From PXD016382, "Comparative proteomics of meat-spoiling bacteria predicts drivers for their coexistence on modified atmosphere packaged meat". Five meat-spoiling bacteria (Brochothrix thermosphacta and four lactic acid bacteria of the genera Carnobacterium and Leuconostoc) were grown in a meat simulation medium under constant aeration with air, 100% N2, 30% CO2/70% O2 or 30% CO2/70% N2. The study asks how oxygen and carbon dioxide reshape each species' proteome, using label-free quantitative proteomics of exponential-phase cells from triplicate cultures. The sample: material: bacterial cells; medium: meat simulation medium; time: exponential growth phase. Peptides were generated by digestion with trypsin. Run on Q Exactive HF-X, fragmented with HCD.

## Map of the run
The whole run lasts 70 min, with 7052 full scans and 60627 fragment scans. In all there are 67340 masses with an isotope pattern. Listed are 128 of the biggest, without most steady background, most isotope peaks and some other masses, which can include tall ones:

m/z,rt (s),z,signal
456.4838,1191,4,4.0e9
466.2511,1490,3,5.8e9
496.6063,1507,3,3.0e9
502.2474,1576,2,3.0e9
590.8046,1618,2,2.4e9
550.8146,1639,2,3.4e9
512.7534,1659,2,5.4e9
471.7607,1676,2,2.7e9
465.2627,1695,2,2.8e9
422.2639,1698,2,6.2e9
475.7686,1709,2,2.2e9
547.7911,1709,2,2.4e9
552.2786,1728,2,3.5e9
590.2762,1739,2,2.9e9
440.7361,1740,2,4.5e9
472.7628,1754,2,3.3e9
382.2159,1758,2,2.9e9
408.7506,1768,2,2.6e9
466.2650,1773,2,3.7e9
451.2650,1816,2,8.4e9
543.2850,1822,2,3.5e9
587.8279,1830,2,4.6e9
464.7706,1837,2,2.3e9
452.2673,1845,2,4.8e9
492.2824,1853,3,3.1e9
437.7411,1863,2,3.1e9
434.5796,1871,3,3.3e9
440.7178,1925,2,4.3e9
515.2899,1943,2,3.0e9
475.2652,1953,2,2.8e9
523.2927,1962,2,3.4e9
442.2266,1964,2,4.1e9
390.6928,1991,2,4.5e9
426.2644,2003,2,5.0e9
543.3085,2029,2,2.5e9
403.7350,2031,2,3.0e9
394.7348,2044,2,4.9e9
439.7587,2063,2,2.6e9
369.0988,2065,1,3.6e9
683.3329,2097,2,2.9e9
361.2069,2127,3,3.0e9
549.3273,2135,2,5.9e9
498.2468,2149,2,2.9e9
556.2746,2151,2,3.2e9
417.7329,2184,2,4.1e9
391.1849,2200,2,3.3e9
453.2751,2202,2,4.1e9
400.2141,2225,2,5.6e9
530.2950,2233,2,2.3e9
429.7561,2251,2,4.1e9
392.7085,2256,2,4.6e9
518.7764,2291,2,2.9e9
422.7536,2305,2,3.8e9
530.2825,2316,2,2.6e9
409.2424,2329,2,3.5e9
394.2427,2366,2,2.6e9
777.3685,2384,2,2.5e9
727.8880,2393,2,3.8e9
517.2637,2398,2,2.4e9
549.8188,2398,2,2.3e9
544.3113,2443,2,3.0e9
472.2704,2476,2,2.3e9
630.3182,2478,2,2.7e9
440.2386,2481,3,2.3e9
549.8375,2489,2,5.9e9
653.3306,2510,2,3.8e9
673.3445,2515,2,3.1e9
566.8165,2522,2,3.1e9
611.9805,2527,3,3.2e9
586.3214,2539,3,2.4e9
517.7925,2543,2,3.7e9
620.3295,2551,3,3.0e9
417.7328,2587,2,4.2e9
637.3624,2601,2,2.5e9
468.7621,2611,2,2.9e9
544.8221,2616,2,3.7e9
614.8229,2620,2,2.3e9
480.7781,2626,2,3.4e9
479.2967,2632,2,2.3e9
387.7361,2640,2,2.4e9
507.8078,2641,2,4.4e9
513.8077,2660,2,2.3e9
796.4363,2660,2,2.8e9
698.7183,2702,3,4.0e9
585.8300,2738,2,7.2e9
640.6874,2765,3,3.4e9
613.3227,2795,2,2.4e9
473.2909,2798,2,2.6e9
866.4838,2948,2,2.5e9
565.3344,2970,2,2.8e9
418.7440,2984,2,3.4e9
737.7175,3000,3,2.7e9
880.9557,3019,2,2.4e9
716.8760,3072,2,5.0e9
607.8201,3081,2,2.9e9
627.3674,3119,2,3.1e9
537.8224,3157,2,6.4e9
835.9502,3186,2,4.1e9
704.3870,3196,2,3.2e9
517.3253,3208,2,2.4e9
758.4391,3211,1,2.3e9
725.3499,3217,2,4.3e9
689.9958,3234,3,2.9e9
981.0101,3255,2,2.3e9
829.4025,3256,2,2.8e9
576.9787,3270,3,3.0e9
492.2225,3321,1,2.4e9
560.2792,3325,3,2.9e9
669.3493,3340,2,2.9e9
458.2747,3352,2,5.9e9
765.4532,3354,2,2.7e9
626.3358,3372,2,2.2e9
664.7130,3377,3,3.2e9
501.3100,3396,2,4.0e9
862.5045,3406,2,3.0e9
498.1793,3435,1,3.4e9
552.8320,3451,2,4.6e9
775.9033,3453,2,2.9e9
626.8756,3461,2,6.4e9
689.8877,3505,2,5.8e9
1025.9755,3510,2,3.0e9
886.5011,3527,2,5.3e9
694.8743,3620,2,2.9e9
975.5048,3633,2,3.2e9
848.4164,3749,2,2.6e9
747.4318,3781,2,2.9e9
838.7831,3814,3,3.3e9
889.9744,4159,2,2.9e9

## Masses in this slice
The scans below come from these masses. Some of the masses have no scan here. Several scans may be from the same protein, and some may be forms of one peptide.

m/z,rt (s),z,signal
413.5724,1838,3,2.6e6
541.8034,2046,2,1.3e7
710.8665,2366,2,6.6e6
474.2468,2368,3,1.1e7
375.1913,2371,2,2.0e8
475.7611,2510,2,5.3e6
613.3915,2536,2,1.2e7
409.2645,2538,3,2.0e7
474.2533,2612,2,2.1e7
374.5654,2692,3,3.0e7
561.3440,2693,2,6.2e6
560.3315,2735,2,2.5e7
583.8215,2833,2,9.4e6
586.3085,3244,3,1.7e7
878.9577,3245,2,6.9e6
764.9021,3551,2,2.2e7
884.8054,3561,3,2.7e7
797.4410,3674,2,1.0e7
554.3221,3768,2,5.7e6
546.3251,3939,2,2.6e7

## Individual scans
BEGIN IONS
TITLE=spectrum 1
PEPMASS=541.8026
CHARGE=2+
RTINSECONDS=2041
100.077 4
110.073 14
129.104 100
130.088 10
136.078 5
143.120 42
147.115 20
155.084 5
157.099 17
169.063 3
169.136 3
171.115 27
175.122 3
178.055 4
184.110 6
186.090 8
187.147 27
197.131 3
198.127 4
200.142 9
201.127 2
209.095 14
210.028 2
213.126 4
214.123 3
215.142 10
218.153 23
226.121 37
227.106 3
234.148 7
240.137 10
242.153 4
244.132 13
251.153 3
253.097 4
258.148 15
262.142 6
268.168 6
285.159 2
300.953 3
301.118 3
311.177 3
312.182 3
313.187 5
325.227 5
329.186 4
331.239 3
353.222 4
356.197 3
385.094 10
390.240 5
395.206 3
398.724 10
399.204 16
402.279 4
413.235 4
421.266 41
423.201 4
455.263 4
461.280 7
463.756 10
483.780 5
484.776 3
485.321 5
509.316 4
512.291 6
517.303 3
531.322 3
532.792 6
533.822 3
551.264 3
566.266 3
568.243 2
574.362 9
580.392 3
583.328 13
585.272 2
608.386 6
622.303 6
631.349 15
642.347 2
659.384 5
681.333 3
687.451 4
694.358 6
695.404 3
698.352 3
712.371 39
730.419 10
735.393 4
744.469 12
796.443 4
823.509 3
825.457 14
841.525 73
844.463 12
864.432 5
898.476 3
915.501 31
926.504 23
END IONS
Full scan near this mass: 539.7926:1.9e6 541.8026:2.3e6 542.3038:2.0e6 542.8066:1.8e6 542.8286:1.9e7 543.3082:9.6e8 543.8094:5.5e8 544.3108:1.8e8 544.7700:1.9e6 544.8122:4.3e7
Sequence: GVTIEAIHDK
Estimated probability: 0.99
Competing matches: none close
Protein: Carbamoyl phosphate synthase large chain (carB, A0ABS7V3S6)
Identified fragments: 110.073 -> Imm-H; 129.104 -> a2; 130.088 -> y1-NH3; 147.115 -> y1; 157.099 -> b2; 240.137 -> b3-H2O; 244.132 -> y2-H2O; 258.148 -> b3; 262.142 -> y2; 353.222 -> b4-H2O; 399.204 -> y3; 413.235 -> y7++; 463.756 -> y8++; 512.291 -> y4; 532.792 -> p-H2O++; 583.328 -> y5; 694.358 -> y6-H2O; 712.371 -> y6; 825.457 -> y7; 926.504 -> y8

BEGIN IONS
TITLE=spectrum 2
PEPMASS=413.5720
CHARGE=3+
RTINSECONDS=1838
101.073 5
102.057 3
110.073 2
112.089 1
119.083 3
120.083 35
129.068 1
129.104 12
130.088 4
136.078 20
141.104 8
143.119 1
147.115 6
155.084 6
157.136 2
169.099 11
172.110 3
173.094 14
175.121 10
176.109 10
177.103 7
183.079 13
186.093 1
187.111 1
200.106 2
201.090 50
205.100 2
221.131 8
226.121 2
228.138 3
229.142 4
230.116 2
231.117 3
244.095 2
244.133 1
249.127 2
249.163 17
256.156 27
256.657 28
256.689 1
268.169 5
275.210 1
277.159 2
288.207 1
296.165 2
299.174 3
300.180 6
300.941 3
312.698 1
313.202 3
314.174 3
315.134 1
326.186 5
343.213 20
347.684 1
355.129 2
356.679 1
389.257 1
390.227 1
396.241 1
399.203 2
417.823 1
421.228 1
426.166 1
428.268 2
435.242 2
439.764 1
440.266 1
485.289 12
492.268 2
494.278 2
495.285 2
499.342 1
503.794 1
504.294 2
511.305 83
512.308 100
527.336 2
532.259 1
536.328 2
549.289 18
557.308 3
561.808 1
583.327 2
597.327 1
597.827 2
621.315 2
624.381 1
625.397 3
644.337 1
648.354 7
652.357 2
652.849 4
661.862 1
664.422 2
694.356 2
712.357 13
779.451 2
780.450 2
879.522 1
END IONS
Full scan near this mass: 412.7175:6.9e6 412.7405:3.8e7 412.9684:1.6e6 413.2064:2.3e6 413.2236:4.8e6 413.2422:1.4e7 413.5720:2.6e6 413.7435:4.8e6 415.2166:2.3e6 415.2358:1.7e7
Relative to scan 1, the neutral mass is about 156.10 Da heavier. The peaks in common include scan 1's y1, y3 and y5. Shifted by that mass: that scan's b2 to 313.202 (b3 here).
Sequence: RGVTIEAIHDK
Estimated probability: 0.90
Competing matches: none close
Protein: Carbamoyl phosphate synthase large chain (carB, A0ABS7V3S6)
Identified fragments: 102.057 -> Imm-E; 110.073 -> Imm-H; 112.089 -> Imm-R-NH3; 129.104 -> y1-H2O; 130.088 -> y1-NH3; 147.115 -> y1; 200.106 -> y3++; 244.133 -> y2-H2O; 313.202 -> b3; 347.684 -> y6-H2O++; 396.241 -> b4-H2O; 399.203 -> y3; 494.278 -> y4-H2O; 499.342 -> a5; 527.336 -> b5; 583.327 -> y5; 694.356 -> y6-H2O

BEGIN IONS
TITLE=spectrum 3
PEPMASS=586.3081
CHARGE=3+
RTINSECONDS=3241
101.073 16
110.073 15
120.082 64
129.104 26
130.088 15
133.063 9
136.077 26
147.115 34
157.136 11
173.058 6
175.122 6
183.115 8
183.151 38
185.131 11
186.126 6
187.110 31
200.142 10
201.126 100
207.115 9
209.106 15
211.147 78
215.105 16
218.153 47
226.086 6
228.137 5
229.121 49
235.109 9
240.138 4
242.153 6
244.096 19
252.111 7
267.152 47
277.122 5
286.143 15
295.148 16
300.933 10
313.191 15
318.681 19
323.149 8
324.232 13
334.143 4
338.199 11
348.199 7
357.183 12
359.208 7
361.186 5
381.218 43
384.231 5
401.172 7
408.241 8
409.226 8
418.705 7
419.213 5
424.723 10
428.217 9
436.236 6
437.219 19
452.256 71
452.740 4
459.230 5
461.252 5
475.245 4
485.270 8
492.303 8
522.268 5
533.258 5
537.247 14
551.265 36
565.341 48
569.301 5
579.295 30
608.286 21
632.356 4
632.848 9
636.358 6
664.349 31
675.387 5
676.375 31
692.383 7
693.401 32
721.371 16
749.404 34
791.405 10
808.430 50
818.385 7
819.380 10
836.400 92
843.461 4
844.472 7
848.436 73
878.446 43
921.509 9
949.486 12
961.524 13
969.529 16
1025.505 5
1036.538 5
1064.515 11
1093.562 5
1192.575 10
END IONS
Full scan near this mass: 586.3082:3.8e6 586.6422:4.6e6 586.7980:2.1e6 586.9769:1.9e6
Sequence: DLAHNIGDLDQLAYAK
Estimated probability: 0.99
Competing matches: none close
Protein: Carbamoyl phosphate synthase large chain (carB, A0ABS7V3S6)
Identified fragments: 101.073 -> Imm-Q; 110.073 -> Imm-H; 129.104 -> y1-H2O; 130.088 -> y1-NH3; 136.077 -> Imm-Y; 147.115 -> y1; 157.136 -> internal-LA-CO; 173.058 -> internal-GD; 185.131 -> internal-LA; 200.142 -> y2-H2O; 201.126 -> a2; 207.115 -> internal-AY-CO; 209.106 -> internal-AH; 218.153 -> y2; 228.137 -> internal-NI; 229.121 -> b2; 235.109 -> internal-AY; 242.153 -> internal-QL; 244.096 -> internal-DQ; 252.111 -> internal-HN; 286.143 -> internal-IGD; 313.191 -> internal-QLA; 323.149 -> internal-AHN; 348.199 -> internal-LAY; 357.183 -> internal-LDQ; 361.186 -> b7++; 381.218 -> y3; 401.172 -> internal-GDLD; 409.226 -> a4; 418.705 -> b8++; 419.213 -> b4-H2O; 428.217 -> internal-DQLA; 436.236 -> internal-LAHN; 437.219 -> b4; 452.256 -> y4; 475.245 -> b9++; 533.258 -> b5-H2O; 551.265 -> b5; 565.341 -> y5; 636.358 -> a6; 664.349 -> b6; 676.375 -> y6-NH3; 693.401 -> y6; 721.371 -> b7; 791.405 -> y7-NH3; 808.430 -> y7; 818.385 -> b8-H2O; 819.380 -> b8-NH3; 836.400 -> b8; 921.509 -> y8; 949.486 -> b9; 1036.538 -> y9; 1064.515 -> b10; 1093.562 -> y10; 1192.575 -> b11
Another precursor seems to contribute: FFEGLGYSPR [z=2] - 175.122 -> y1; 295.148 -> b2; 359.208 -> y3; 579.295 -> y5; 692.383 -> y6; 749.404 -> y7; 878.446 -> y8

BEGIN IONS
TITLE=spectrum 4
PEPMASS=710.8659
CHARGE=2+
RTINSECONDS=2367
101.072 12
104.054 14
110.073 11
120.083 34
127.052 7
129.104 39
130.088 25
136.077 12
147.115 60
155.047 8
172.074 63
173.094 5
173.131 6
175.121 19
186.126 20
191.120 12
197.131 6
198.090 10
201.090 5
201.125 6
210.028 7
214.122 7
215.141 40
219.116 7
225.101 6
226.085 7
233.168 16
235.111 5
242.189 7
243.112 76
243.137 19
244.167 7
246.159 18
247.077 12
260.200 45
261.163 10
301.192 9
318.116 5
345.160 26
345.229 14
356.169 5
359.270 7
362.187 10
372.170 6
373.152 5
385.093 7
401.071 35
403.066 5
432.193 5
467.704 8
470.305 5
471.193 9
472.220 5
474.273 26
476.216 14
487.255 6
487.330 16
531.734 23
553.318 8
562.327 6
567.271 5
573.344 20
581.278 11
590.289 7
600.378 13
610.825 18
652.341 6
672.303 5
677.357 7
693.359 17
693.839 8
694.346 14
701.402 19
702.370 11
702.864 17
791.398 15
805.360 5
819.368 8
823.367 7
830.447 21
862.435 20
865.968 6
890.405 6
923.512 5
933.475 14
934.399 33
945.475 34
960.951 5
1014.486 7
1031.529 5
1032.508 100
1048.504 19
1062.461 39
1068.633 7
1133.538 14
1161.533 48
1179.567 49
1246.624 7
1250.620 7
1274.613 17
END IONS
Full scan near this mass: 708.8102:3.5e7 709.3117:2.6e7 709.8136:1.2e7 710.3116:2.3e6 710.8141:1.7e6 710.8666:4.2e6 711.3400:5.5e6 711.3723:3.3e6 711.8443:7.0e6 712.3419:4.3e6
Sequence: AEDREAFDQVIK
Estimated probability: 0.99
Competing matches: none close
Protein: Carbamoyl phosphate synthase large chain (carB, A0ABS7V3S6)
Identified fragments: 101.072 -> Imm-Q; 120.083 -> Imm-F; 129.104 -> y1-H2O; 130.088 -> y1-NH3; 147.115 -> y1; 173.094 -> a2; 201.090 -> b2; 242.189 -> y2-H2O; 260.200 -> y2; 359.270 -> y3; 467.704 -> b8++; 470.305 -> y4-NH3; 472.220 -> b4; 487.330 -> y4; 531.734 -> b9++; 610.825 -> y10++; 672.303 -> b6; 819.368 -> b7; 934.399 -> b8; 1062.461 -> b9; 1133.538 -> a10; 1161.533 -> b10; 1246.624 -> a11; 1274.613 -> b11
Another precursor seems to contribute: EIMDAANDTGASVK [z=2] - 243.137 -> b2; 562.327 -> y6; 677.357 -> y7; 791.398 -> y8; 862.435 -> y9; 933.475 -> y10; 1048.504 -> y11

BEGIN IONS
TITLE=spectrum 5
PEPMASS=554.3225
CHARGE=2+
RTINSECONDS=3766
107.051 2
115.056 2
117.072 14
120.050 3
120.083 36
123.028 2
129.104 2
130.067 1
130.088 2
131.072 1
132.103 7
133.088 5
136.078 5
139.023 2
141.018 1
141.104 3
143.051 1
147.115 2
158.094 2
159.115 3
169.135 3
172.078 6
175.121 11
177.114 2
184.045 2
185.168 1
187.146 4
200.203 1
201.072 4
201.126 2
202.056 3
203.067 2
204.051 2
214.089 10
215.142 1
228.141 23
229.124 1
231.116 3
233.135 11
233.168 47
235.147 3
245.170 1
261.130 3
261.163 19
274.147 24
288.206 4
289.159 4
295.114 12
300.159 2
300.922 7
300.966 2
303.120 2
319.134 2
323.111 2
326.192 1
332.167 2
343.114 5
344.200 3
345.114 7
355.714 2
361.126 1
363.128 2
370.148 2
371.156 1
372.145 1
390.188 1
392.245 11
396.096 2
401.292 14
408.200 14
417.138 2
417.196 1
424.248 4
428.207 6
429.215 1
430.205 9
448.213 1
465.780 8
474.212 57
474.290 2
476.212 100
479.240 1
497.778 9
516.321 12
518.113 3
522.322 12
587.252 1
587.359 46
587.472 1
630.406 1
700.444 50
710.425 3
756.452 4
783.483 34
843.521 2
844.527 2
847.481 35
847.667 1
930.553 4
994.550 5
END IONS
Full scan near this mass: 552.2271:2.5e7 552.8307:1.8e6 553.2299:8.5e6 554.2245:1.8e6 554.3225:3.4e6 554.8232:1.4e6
Sequence: LFM[Oxidation]IADLLR
Estimated probability: 0.99
Competing matches: none close
Protein: Carbamoyl phosphate synthase large chain (carB, A0ABS7V3S6)
Identified fragments: 120.083 -> Imm-F; 158.094 -> y1-NH3; 175.121 -> y1; 233.168 -> a2; 261.163 -> b2; 288.206 -> y2; 300.159 -> internal-IAD; 332.167 -> internal-M[Oxidation]IA; 344.200 -> b3-CH4SO; 390.188 -> b3-H2O; 392.245 -> y7-CH4SO++; 401.292 -> y3; 408.200 -> b3; 424.248 -> y7++; 465.780 -> y8-CH4SO++; 479.240 -> internal-FM[Oxidation]IA; 497.778 -> y8++; 516.321 -> y4; 522.322 -> p-CH4SO++; 587.359 -> y5; 700.444 -> y6; 783.483 -> y7-CH4SO; 847.481 -> y7; 930.553 -> y8-CH4SO; 994.550 -> y8

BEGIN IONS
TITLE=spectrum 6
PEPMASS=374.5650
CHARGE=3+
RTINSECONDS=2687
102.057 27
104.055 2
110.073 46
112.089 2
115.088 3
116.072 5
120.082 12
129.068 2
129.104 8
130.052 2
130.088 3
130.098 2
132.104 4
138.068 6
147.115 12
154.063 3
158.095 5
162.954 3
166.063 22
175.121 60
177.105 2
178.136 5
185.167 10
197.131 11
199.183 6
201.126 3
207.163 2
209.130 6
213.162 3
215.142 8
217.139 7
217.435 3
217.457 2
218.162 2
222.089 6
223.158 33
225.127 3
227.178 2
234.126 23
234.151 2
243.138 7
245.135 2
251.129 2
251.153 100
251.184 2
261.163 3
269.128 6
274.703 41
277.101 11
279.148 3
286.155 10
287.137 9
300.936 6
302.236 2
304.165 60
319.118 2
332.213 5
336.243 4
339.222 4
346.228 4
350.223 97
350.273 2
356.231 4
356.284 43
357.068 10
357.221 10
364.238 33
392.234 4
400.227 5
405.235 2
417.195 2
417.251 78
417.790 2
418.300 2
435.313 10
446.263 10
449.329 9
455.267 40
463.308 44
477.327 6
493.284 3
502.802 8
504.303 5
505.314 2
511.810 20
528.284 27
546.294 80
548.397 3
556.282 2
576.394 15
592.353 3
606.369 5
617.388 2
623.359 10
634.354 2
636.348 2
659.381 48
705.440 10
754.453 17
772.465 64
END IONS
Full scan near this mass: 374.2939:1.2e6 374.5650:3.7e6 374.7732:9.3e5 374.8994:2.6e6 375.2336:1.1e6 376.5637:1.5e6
Sequence: VLHIIEIER
Estimated probability: 0.99
Competing matches: none close
Protein: Carbamoyl phosphate synthase large chain (carB, A0ABS7V3S6)
Identified fragments: 102.057 -> Imm-E; 110.073 -> Imm-H; 112.089 -> Imm-R-NH3; 158.095 -> y1-NH3; 175.121 -> y1; 185.167 -> a2; 199.183 -> internal-II-CO; 209.130 -> y3++; 213.162 -> b2; 215.142 -> internal-IE-CO; 223.158 -> internal-LH-CO; 225.127 -> internal-IE-H2O; 227.178 -> internal-II; 243.138 -> internal-IE; 251.153 -> internal-LH; 286.155 -> y2-H2O; 287.137 -> y2-NH3; 304.165 -> y2; 332.213 -> b3-H2O; 350.223 -> b3; 364.238 -> internal-LHI; 400.227 -> y3-NH3; 417.251 -> y3; 435.313 -> a4; 446.263 -> y7-H2O++; 455.267 -> y7++; 463.308 -> b4; 477.327 -> internal-LHII; 493.284 -> internal-HIIE; 502.802 -> y8-H2O++; 511.810 -> y8++; 528.284 -> y4-H2O; 546.294 -> y4; 548.397 -> a5; 576.394 -> b5; 659.381 -> y5; 705.440 -> b6; 754.453 -> y6-H2O; 772.465 -> y6

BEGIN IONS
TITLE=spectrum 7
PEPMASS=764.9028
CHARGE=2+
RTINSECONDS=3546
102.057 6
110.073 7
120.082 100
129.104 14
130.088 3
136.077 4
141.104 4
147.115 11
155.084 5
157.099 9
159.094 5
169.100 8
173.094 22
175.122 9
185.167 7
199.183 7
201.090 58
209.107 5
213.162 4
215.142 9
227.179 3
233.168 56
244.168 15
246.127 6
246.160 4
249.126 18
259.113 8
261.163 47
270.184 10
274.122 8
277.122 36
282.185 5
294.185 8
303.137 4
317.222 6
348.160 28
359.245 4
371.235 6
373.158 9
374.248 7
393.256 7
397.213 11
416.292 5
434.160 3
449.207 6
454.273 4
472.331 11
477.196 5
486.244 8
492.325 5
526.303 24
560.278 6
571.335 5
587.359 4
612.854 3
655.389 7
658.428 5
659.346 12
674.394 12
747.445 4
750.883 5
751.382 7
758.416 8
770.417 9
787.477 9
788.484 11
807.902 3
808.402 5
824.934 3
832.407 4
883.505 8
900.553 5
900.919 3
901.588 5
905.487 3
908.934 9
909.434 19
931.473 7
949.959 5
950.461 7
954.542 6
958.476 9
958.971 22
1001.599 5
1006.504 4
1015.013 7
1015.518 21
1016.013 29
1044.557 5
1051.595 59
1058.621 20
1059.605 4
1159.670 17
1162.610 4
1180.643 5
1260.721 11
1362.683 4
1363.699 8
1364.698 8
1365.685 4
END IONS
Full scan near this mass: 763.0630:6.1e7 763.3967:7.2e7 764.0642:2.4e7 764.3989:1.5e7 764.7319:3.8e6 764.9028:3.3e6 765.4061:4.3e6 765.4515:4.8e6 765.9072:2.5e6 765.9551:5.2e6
Sequence: AEFEPALDYVVFK via the M+1 peak
Estimated probability: 0.99
Competing matches: none close
Protein: Carbamoyl phosphate synthase large chain (carB, A0ABS7V3S6)
Identified fragments: 102.057 -> Imm-E; 120.082 -> Imm-F; 129.104 -> y1-H2O; 130.088 -> y1-NH3; 136.077 -> Imm-Y; 147.115 -> y1; 173.094 -> a2; 201.090 -> b2; 282.185 -> internal-PAL; 294.185 -> y2; 348.160 -> b3; 393.256 -> y3; 397.213 -> internal-PALD; 492.325 -> y4; 526.303 -> y9++; 560.278 -> internal-PALDY; 655.389 -> y5; 659.346 -> internal-PALDYV; 770.417 -> y6; 883.505 -> y7; 954.542 -> y8; 1051.595 -> y9; 1180.643 -> y10

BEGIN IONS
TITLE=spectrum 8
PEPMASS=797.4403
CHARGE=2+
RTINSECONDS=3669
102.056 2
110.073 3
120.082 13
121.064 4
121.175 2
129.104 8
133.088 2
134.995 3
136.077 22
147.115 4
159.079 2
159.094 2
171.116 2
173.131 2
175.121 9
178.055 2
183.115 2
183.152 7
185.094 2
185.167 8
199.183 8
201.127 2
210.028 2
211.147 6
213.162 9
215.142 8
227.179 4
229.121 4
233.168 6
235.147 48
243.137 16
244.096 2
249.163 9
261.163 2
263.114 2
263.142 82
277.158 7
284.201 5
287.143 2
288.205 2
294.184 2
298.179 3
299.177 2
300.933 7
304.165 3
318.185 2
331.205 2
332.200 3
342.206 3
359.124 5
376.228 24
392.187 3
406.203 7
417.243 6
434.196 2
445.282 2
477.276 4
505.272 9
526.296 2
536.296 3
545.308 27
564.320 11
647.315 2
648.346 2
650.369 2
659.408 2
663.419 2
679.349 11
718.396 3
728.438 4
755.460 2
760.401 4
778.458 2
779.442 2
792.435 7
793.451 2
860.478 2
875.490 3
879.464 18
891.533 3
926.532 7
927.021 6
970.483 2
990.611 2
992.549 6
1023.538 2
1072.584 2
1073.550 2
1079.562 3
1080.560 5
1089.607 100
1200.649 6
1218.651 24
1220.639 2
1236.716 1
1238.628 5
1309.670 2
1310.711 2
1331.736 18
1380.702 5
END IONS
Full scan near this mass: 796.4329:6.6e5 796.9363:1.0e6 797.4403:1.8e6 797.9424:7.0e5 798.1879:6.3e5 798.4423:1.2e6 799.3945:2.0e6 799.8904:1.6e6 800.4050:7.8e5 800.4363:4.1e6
Sequence: VYIEPLSIDFIER
Estimated probability: 0.99
Competing matches: none close
Protein: Carbamoyl phosphate synthase large chain (carB, A0ABS7V3S6)
Identified fragments: 102.056 -> Imm-E; 120.082 -> Imm-F; 136.077 -> Imm-Y; 173.131 -> internal-LS-CO; 175.121 -> y1; 183.115 -> internal-LS-H2O; 183.152 -> internal-PL-CO; 201.127 -> internal-LS; 211.147 -> internal-PL; 215.142 -> internal-IE-CO; 229.121 -> internal-ID; 233.168 -> internal-FI-CO; 235.147 -> a2; 243.137 -> internal-IE; 249.163 -> internal-YI-CO; 261.163 -> internal-FI; 263.142 -> b2; 277.158 -> internal-YI; 298.179 -> internal-PLS; 304.165 -> y2; 376.228 -> b3; 406.203 -> internal-YIE; 477.276 -> a4; 505.272 -> b4; 526.296 -> internal-PLSID; 536.296 -> y9-H2O++; 545.308 -> y9++; 564.320 -> y4; 679.349 -> y5; 792.435 -> y6; 879.464 -> y7; 992.549 -> y8; 1072.584 -> y9-NH3; 1089.607 -> y9; 1200.649 -> y10-H2O; 1218.651 -> y10; 1331.736 -> y11

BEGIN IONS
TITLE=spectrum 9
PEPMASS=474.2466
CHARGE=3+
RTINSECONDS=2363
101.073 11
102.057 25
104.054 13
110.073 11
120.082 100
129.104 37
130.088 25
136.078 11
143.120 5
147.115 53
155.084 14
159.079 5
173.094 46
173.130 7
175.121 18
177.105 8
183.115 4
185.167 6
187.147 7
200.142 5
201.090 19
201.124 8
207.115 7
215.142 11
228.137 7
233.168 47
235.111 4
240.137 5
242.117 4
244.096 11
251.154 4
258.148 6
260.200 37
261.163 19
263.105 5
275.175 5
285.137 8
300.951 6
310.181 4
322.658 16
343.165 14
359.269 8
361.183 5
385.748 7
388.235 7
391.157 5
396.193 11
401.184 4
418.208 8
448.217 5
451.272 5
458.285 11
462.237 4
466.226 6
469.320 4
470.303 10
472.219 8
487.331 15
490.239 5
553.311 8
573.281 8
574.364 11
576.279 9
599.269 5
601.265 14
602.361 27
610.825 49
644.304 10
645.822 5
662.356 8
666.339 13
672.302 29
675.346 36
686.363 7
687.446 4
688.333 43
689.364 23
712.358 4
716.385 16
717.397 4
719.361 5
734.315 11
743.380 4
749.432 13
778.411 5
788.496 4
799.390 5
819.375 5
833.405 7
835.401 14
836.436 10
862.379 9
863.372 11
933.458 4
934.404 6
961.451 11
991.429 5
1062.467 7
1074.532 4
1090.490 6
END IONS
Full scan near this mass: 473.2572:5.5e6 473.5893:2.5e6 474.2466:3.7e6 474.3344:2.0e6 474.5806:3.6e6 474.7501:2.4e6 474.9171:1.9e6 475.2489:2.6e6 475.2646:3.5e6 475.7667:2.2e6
The same neutral mass as scan 4, at another charge and at about the same time. The peaks in common include scan 4's b7, b8, b9, y1, y2, y3, y4 and y10++.
Sequence: AEDREAFDQVIK
Estimated probability: 0.99
Competing matches: none close
Protein: Carbamoyl phosphate synthase large chain (carB, A0ABS7V3S6)
Identified fragments: 101.073 -> Imm-Q; 102.057 -> Imm-E; 120.082 -> Imm-F; 129.104 -> y1-H2O; 130.088 -> y1-NH3; 147.115 -> y1; 173.094 -> a2; 200.142 -> internal-QV-CO; 201.090 -> b2; 228.137 -> internal-QV; 235.111 -> internal-FD-CO; 244.096 -> internal-DQ; 260.200 -> y2; 263.105 -> internal-FD; 343.165 -> internal-DQV; 359.269 -> y3; 401.184 -> b7-H2O++; 469.320 -> y4-H2O; 470.303 -> y4-NH3; 472.219 -> b4; 487.331 -> y4; 490.239 -> internal-FDQV; 553.311 -> y9++; 601.265 -> b5; 602.361 -> y5; 610.825 -> y10++; 644.304 -> a6; 666.339 -> y11-H2O++; 672.302 -> b6; 675.346 -> y11++; 749.432 -> y6; 819.375 -> b7; 934.404 -> b8; 1062.467 -> b9

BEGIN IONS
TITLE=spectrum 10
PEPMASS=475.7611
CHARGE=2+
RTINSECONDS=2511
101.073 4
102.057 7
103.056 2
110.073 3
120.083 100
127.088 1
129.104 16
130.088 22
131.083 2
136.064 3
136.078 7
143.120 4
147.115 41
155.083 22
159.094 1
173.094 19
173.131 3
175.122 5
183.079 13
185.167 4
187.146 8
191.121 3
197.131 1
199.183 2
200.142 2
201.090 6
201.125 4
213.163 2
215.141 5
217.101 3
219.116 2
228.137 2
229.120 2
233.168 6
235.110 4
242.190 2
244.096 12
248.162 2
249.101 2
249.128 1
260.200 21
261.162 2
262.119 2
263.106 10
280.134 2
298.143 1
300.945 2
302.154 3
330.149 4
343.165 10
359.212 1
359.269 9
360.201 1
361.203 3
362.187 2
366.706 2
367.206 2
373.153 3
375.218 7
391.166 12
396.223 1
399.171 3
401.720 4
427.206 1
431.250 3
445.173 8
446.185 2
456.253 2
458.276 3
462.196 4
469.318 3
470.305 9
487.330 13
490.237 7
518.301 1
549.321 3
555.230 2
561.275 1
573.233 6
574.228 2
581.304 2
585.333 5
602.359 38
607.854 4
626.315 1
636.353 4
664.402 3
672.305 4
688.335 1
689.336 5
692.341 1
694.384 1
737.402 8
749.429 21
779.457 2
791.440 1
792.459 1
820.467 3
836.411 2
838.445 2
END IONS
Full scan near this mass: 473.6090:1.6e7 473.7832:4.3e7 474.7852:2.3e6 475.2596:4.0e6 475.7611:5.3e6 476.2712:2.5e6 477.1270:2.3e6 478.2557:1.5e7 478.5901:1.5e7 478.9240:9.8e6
Sequence: EAFDQVIK via the M+1 peak
Estimated probability: 0.99
Competing matches: none close
Protein: Carbamoyl phosphate synthase large chain (carB, A0ABS7V3S6)
Identified fragments: 101.073 -> Imm-Q; 102.057 -> a1; 120.083 -> Imm-F; 129.104 -> y1-H2O; 130.088 -> y1-NH3; 147.115 -> y1; 173.094 -> a2; 183.079 -> b2-H2O; 185.167 -> internal-VI-CO; 191.121 -> internal-AF-CO; 200.142 -> internal-QV-CO; 201.090 -> b2; 213.163 -> internal-VI; 219.116 -> internal-AF; 228.137 -> internal-QV; 235.110 -> internal-FD-CO; 242.190 -> y2-H2O; 244.096 -> internal-DQ; 260.200 -> y2; 263.106 -> internal-FD; 330.149 -> b3-H2O; 343.165 -> internal-DQV; 359.269 -> y3; 366.706 -> y6-NH3++; 367.206 -> y6-NH3++ M+1; 375.218 -> y6++; 391.166 -> internal-FDQ; 445.173 -> b4-H2O; 456.253 -> internal-DQVI; 469.318 -> y4-H2O; 470.305 -> y4-NH3; 487.330 -> y4; 490.237 -> internal-FDQV; 573.233 -> b5-H2O; 574.228 -> b5-NH3; 585.333 -> y5-NH3; 602.359 -> y5; 672.305 -> b6-H2O; 749.429 -> y6; 820.467 -> y7

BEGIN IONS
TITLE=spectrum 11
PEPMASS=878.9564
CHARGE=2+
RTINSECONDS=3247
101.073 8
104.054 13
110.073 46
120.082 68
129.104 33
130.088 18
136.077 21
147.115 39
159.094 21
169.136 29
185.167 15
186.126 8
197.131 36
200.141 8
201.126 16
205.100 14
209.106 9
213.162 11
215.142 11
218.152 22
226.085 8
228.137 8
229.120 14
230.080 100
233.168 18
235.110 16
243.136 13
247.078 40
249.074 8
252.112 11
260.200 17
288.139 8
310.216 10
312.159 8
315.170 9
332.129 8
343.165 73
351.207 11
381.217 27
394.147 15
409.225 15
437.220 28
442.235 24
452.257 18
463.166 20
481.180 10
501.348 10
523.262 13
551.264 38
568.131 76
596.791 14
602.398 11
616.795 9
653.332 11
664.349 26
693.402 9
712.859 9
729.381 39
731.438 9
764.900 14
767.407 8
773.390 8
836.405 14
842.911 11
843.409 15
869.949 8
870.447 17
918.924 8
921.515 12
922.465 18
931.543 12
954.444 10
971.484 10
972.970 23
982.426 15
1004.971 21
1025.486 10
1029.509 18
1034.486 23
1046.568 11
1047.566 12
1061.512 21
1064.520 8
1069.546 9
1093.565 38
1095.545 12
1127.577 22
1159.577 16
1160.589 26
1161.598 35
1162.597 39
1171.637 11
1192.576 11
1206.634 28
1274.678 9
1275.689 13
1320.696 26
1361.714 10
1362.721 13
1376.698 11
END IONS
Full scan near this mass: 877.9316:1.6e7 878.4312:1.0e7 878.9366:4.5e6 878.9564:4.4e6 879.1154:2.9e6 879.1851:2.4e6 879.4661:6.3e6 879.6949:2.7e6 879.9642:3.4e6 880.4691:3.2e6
Same neutral mass as scan 3, at another charge and at about the same time. The peaks in common include scan 3's b11, y1, y2, y3, y4, y6, y8 and y10.
Sequence: DLAHNIGDLDQLAYAK
Estimated probability: 0.99
Competing matches: none close
Protein: Carbamoyl phosphate synthase large chain (carB, A0ABS7V3S6)
Identified fragments: 101.073 -> Imm-Q; 110.073 -> Imm-H; 129.104 -> y1-H2O; 130.088 -> y1-NH3; 136.077 -> Imm-Y; 147.115 -> y1; 200.141 -> y2-H2O; 201.126 -> a2; 218.152 -> y2; 229.120 -> b2; 381.217 -> y3; 409.225 -> a4; 437.220 -> b4; 452.257 -> y4; 551.264 -> b5; 596.791 -> b11++; 653.332 -> b12++; 664.349 -> b6; 693.402 -> y6; 729.381 -> y13++; 764.900 -> y14++; 836.405 -> b8; 869.949 -> p-H2O++; 870.447 -> p-NH3++; 921.515 -> y8; 1064.520 -> b10; 1093.565 -> y10; 1192.576 -> b11; 1320.696 -> y12; 1376.698 -> b13
Another precursor seems to contribute: MDFSIDDAQETGAIIK [z=2] - 247.078 -> b2; 260.200 -> y2; 394.147 -> b3; 481.180 -> b4; 501.348 -> y5; 602.398 -> y6; 731.438 -> y7; 1160.589 -> y11

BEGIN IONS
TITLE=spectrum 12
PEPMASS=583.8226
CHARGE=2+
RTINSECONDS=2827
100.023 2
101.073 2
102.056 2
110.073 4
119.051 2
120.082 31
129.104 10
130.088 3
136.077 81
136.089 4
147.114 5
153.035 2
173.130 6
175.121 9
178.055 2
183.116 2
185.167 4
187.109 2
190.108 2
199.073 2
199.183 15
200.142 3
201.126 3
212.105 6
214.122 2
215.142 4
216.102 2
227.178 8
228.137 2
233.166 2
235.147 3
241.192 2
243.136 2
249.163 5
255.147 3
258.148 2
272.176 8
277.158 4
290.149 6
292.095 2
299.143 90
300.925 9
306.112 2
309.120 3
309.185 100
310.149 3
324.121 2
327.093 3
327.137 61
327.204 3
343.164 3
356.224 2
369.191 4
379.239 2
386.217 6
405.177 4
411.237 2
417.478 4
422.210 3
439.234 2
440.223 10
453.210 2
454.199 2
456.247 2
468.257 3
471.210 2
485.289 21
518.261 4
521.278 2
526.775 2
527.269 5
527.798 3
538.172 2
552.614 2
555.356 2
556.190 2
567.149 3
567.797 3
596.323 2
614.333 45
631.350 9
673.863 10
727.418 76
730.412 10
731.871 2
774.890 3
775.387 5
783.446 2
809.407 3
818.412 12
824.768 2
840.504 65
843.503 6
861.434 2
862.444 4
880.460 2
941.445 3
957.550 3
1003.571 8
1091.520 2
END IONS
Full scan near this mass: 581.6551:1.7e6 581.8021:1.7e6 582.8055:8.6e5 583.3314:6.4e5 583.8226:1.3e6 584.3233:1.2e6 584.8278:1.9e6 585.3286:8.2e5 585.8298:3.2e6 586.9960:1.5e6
Sequence: YYIIEVNPR
Estimated probability: 0.99
Competing matches: none close
Protein: Carbamoyl phosphate synthase large chain (carB, A0ABS7V3S6)
Identified fragments: 102.056 -> Imm-E; 136.077 -> Imm-Y; 175.121 -> y1; 199.183 -> internal-II-CO; 212.105 -> internal-NP; 214.122 -> internal-VN; 215.142 -> internal-IE-CO; 227.178 -> internal-II; 243.136 -> internal-IE; 249.163 -> internal-YI-CO; 255.147 -> y2-NH3; 272.176 -> y2; 277.158 -> internal-YI; 299.143 -> a2; 327.137 -> b2; 343.164 -> internal-EVN; 356.224 -> internal-IIE; 369.191 -> y3-NH3; 386.217 -> y3; 422.210 -> b3-H2O; 440.223 -> b3; 456.247 -> internal-IEVN; 468.257 -> y4-NH3; 485.289 -> y4; 596.323 -> y5-H2O; 614.333 -> y5; 727.418 -> y6; 840.504 -> y7; 1003.571 -> y8

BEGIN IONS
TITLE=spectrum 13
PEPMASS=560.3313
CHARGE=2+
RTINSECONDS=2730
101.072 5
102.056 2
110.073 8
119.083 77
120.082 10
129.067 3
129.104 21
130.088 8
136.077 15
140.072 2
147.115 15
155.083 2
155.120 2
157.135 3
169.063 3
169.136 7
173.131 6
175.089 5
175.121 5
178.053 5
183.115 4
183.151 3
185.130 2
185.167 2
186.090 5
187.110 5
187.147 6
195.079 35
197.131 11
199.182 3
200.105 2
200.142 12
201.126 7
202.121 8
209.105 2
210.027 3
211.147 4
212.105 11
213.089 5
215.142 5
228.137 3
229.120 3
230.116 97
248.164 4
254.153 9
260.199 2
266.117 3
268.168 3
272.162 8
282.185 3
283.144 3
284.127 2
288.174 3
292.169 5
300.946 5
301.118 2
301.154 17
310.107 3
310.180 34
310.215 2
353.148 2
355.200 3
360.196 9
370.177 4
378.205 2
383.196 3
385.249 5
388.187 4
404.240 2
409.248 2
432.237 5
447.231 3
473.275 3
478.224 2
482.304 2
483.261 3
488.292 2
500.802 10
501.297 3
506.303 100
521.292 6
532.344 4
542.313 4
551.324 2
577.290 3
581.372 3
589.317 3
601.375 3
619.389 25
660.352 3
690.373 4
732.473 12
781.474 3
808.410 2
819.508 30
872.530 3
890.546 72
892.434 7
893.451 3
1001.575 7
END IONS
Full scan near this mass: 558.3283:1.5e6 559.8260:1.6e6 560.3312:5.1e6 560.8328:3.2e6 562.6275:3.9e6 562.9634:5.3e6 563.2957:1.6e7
Sequence: TQASILPVYK
Estimated probability: 0.99
Competing matches: none close
Protein: Carbamoyl phosphate synthase large chain (carB, A0ABS7V3S6)
Identified fragments: 101.072 -> Imm-Q; 129.104 -> y1-H2O; 130.088 -> y1-NH3; 136.077 -> Imm-Y; 147.115 -> y1; 169.136 -> internal-PV-CO; 173.131 -> internal-SI-CO; 183.115 -> internal-SI-H2O; 183.151 -> internal-LP-CO; 197.131 -> internal-PV; 200.105 -> internal-QA; 201.126 -> internal-SI; 202.121 -> a2; 211.147 -> internal-LP; 212.105 -> b2-H2O; 213.089 -> b2-NH3; 230.116 -> b2; 254.153 -> internal-ASI-H2O; 272.162 -> internal-ASI; 283.144 -> b3-H2O; 284.127 -> b3-NH3; 292.169 -> y2-H2O; 301.154 -> b3; 310.180 -> y2; 310.215 -> internal-LPV; 360.196 -> internal-PVY; 370.177 -> b4-H2O; 385.249 -> internal-ASIL; 388.187 -> b4; 409.248 -> y3; 483.261 -> b5-H2O; 488.292 -> y4-H2O; 500.802 -> y9-H2O++; 501.297 -> y9-NH3++; 506.303 -> y4; 551.324 -> p-H2O++; 619.389 -> y5; 732.473 -> y6; 819.508 -> y7; 872.530 -> y8-H2O; 890.546 -> y8; 1001.575 -> y9-NH3

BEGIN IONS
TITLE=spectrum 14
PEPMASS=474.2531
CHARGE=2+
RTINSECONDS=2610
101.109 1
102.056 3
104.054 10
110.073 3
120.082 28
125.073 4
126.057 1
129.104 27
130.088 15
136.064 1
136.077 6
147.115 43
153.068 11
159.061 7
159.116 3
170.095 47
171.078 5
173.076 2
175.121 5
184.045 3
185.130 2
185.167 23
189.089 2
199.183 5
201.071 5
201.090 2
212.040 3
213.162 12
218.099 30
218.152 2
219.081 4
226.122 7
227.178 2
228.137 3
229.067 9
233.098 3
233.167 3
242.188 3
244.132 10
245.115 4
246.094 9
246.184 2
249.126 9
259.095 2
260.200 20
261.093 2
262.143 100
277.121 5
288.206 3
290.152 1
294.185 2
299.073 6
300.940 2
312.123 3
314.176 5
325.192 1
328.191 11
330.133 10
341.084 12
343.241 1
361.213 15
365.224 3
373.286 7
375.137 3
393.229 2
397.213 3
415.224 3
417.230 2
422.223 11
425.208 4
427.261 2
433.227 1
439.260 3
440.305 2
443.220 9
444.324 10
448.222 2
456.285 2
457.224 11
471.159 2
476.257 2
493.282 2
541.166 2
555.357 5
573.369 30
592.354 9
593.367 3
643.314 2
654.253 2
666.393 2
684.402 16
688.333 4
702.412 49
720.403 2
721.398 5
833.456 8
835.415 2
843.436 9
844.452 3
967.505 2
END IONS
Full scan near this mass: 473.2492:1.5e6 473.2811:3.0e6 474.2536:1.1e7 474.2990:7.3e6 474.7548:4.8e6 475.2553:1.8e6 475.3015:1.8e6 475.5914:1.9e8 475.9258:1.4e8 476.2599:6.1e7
Sequence: NMEEALLK
Estimated probability: 0.99
Competing matches: none close
Protein: Carbamoyl phosphate synthase large chain (carB, A0ABS7V3S6)
Identified fragments: 101.109 -> Imm-K; 102.056 -> Imm-E; 104.054 -> Imm-M; 129.104 -> y1-H2O; 130.088 -> y1-NH3; 147.115 -> y1; 218.099 -> a2; 229.067 -> b2-NH3; 242.188 -> y2-H2O; 246.094 -> b2; 260.200 -> y2; 312.123 -> internal-EEA-H2O; 314.176 -> internal-EAL; 330.133 -> internal-EEA; 373.286 -> y3; 375.137 -> b3; 417.230 -> y7++; 427.261 -> internal-EALL; 443.220 -> internal-EEAL; 444.324 -> y4; 555.357 -> y5-H2O; 573.369 -> y5; 684.402 -> y6-H2O; 702.412 -> y6; 833.456 -> y7

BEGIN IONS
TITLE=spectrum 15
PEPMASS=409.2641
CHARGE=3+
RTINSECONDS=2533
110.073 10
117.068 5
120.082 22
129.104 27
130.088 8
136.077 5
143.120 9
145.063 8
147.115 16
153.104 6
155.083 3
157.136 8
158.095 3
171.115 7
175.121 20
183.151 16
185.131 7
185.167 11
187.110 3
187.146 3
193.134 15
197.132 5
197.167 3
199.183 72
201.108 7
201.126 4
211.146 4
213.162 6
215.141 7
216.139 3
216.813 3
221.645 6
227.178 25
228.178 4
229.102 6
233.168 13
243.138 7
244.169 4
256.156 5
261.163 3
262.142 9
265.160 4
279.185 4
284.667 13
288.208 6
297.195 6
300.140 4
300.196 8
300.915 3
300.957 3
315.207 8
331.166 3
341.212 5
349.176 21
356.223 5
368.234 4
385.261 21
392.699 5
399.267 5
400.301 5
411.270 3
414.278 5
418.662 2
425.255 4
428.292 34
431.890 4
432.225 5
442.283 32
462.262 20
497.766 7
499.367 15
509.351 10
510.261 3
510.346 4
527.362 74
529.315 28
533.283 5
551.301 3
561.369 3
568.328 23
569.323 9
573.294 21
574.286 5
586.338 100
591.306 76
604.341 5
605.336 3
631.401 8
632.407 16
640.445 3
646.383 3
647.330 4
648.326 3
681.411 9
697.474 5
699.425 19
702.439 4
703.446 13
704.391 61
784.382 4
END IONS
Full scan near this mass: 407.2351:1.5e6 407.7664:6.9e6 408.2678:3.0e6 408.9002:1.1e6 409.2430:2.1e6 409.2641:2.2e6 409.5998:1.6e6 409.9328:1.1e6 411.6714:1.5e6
Sequence: KSVIVLGSGPIR
Estimated probability: 0.99
Competing matches: none close
Protein: Carbamoyl phosphate synthase large chain (carB, A0ABS7V3S6)
Identified fragments: 158.095 -> y1-NH3; 175.121 -> y1; 193.134 -> y3++; 216.139 -> b2; 221.645 -> y4++; 256.156 -> y5-H2O++; 265.160 -> y5++; 284.667 -> y6-H2O++; 288.208 -> y2; 297.195 -> b3-H2O; 300.196 -> internal-SVI; 315.207 -> b3; 341.212 -> y7-H2O++; 368.234 -> y3-NH3; 385.261 -> y3; 399.267 -> internal-SVIV; 411.270 -> b4-NH3; 425.255 -> y4-NH3; 428.292 -> b4; 442.283 -> y4; 499.367 -> a5; 509.351 -> b5-H2O; 527.362 -> b5; 529.315 -> y5; 568.328 -> y6-H2O; 586.338 -> y6; 640.445 -> b6; 681.411 -> y7-H2O; 697.474 -> b7; 699.425 -> y7

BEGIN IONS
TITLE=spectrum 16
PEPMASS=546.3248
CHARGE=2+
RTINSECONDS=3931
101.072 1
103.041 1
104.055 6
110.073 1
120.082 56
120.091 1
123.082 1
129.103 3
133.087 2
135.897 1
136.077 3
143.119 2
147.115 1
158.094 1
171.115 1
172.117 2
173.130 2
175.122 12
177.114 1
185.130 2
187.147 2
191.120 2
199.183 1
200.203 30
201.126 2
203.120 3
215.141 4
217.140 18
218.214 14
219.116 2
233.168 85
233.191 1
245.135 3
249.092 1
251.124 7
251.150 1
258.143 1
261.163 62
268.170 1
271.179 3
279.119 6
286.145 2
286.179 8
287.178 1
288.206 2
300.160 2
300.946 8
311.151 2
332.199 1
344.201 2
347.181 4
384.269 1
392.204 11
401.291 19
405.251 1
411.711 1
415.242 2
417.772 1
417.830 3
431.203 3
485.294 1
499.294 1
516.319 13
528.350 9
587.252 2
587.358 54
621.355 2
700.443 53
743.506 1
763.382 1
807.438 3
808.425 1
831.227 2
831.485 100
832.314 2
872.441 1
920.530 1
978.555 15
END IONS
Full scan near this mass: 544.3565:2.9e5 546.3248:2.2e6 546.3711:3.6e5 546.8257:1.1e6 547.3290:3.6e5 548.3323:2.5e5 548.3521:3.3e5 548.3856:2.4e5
Compared with scan 5, the neutral mass is about 16.00 Da lighter. The peaks in common include scan 5's b2, y1, y2, y3, y4, y5 and y6. Moved by the same mass: that scan's b3 to 392.204, y7 to 831.485, y8 to 978.555.
Sequence: LFMIADLLR
Estimated probability: 0.99
Competing matches: none close
Protein: Carbamoyl phosphate synthase large chain (carB, A0ABS7V3S6)
Identified fragments: 104.055 -> Imm-M; 120.082 -> Imm-F; 158.094 -> y1-NH3; 175.122 -> y1; 185.130 -> internal-IA; 217.140 -> internal-MI-CO; 233.168 -> a2; 245.135 -> internal-MI; 251.124 -> internal-FM-CO; 261.163 -> b2; 271.179 -> y2-NH3; 279.119 -> internal-FM; 288.206 -> y2; 300.160 -> internal-IAD; 384.269 -> y3-NH3; 392.204 -> b3; 401.291 -> y3; 431.203 -> internal-MIAD; 499.294 -> y4-NH3; 516.319 -> y4; 587.358 -> y5; 700.443 -> y6; 831.485 -> y7; 978.555 -> y8

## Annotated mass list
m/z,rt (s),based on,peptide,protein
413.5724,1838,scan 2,RGVTIEAIHDK,carB
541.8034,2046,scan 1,GVTIEAIHDK,carB
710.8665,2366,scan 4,AEDREAFDQVIK,carB
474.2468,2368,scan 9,AEDREAFDQVIK,carB
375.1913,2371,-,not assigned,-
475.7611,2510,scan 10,EAFDQVIK via the M+1 peak,carB
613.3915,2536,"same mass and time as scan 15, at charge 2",KSVIVLGSGPIR,carB
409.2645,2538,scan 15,KSVIVLGSGPIR,carB
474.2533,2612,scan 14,NMEEALLK,carB
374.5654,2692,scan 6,VLHIIEIER,carB
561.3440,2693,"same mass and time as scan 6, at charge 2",VLHIIEIER,carB
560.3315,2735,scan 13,TQASILPVYK,carB
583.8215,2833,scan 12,YYIIEVNPR,carB
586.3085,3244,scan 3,DLAHNIGDLDQLAYAK,carB
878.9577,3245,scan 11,DLAHNIGDLDQLAYAK,carB
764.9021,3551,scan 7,AEFEPALDYVVFK via the M+1 peak,carB
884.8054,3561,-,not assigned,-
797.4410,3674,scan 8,VYIEPLSIDFIER,carB
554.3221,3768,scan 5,LFM[Oxidation]IADLLR,carB
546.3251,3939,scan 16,LFMIADLLR,carB

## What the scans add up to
- Scans 1, 2, 3, 4, 5, 6, 7, 8, 9, 10, 11, 12, 13, 14, 15 and 16: 13 peptides of Carbamoyl phosphate synthase large chain (carB, A0ABS7V3S6). These scans cover residues 64-76, 294-302, 344-356, 388-395, 432-451, 462-486, 511-520, 552-563 and 664-675 of its 1059 residues.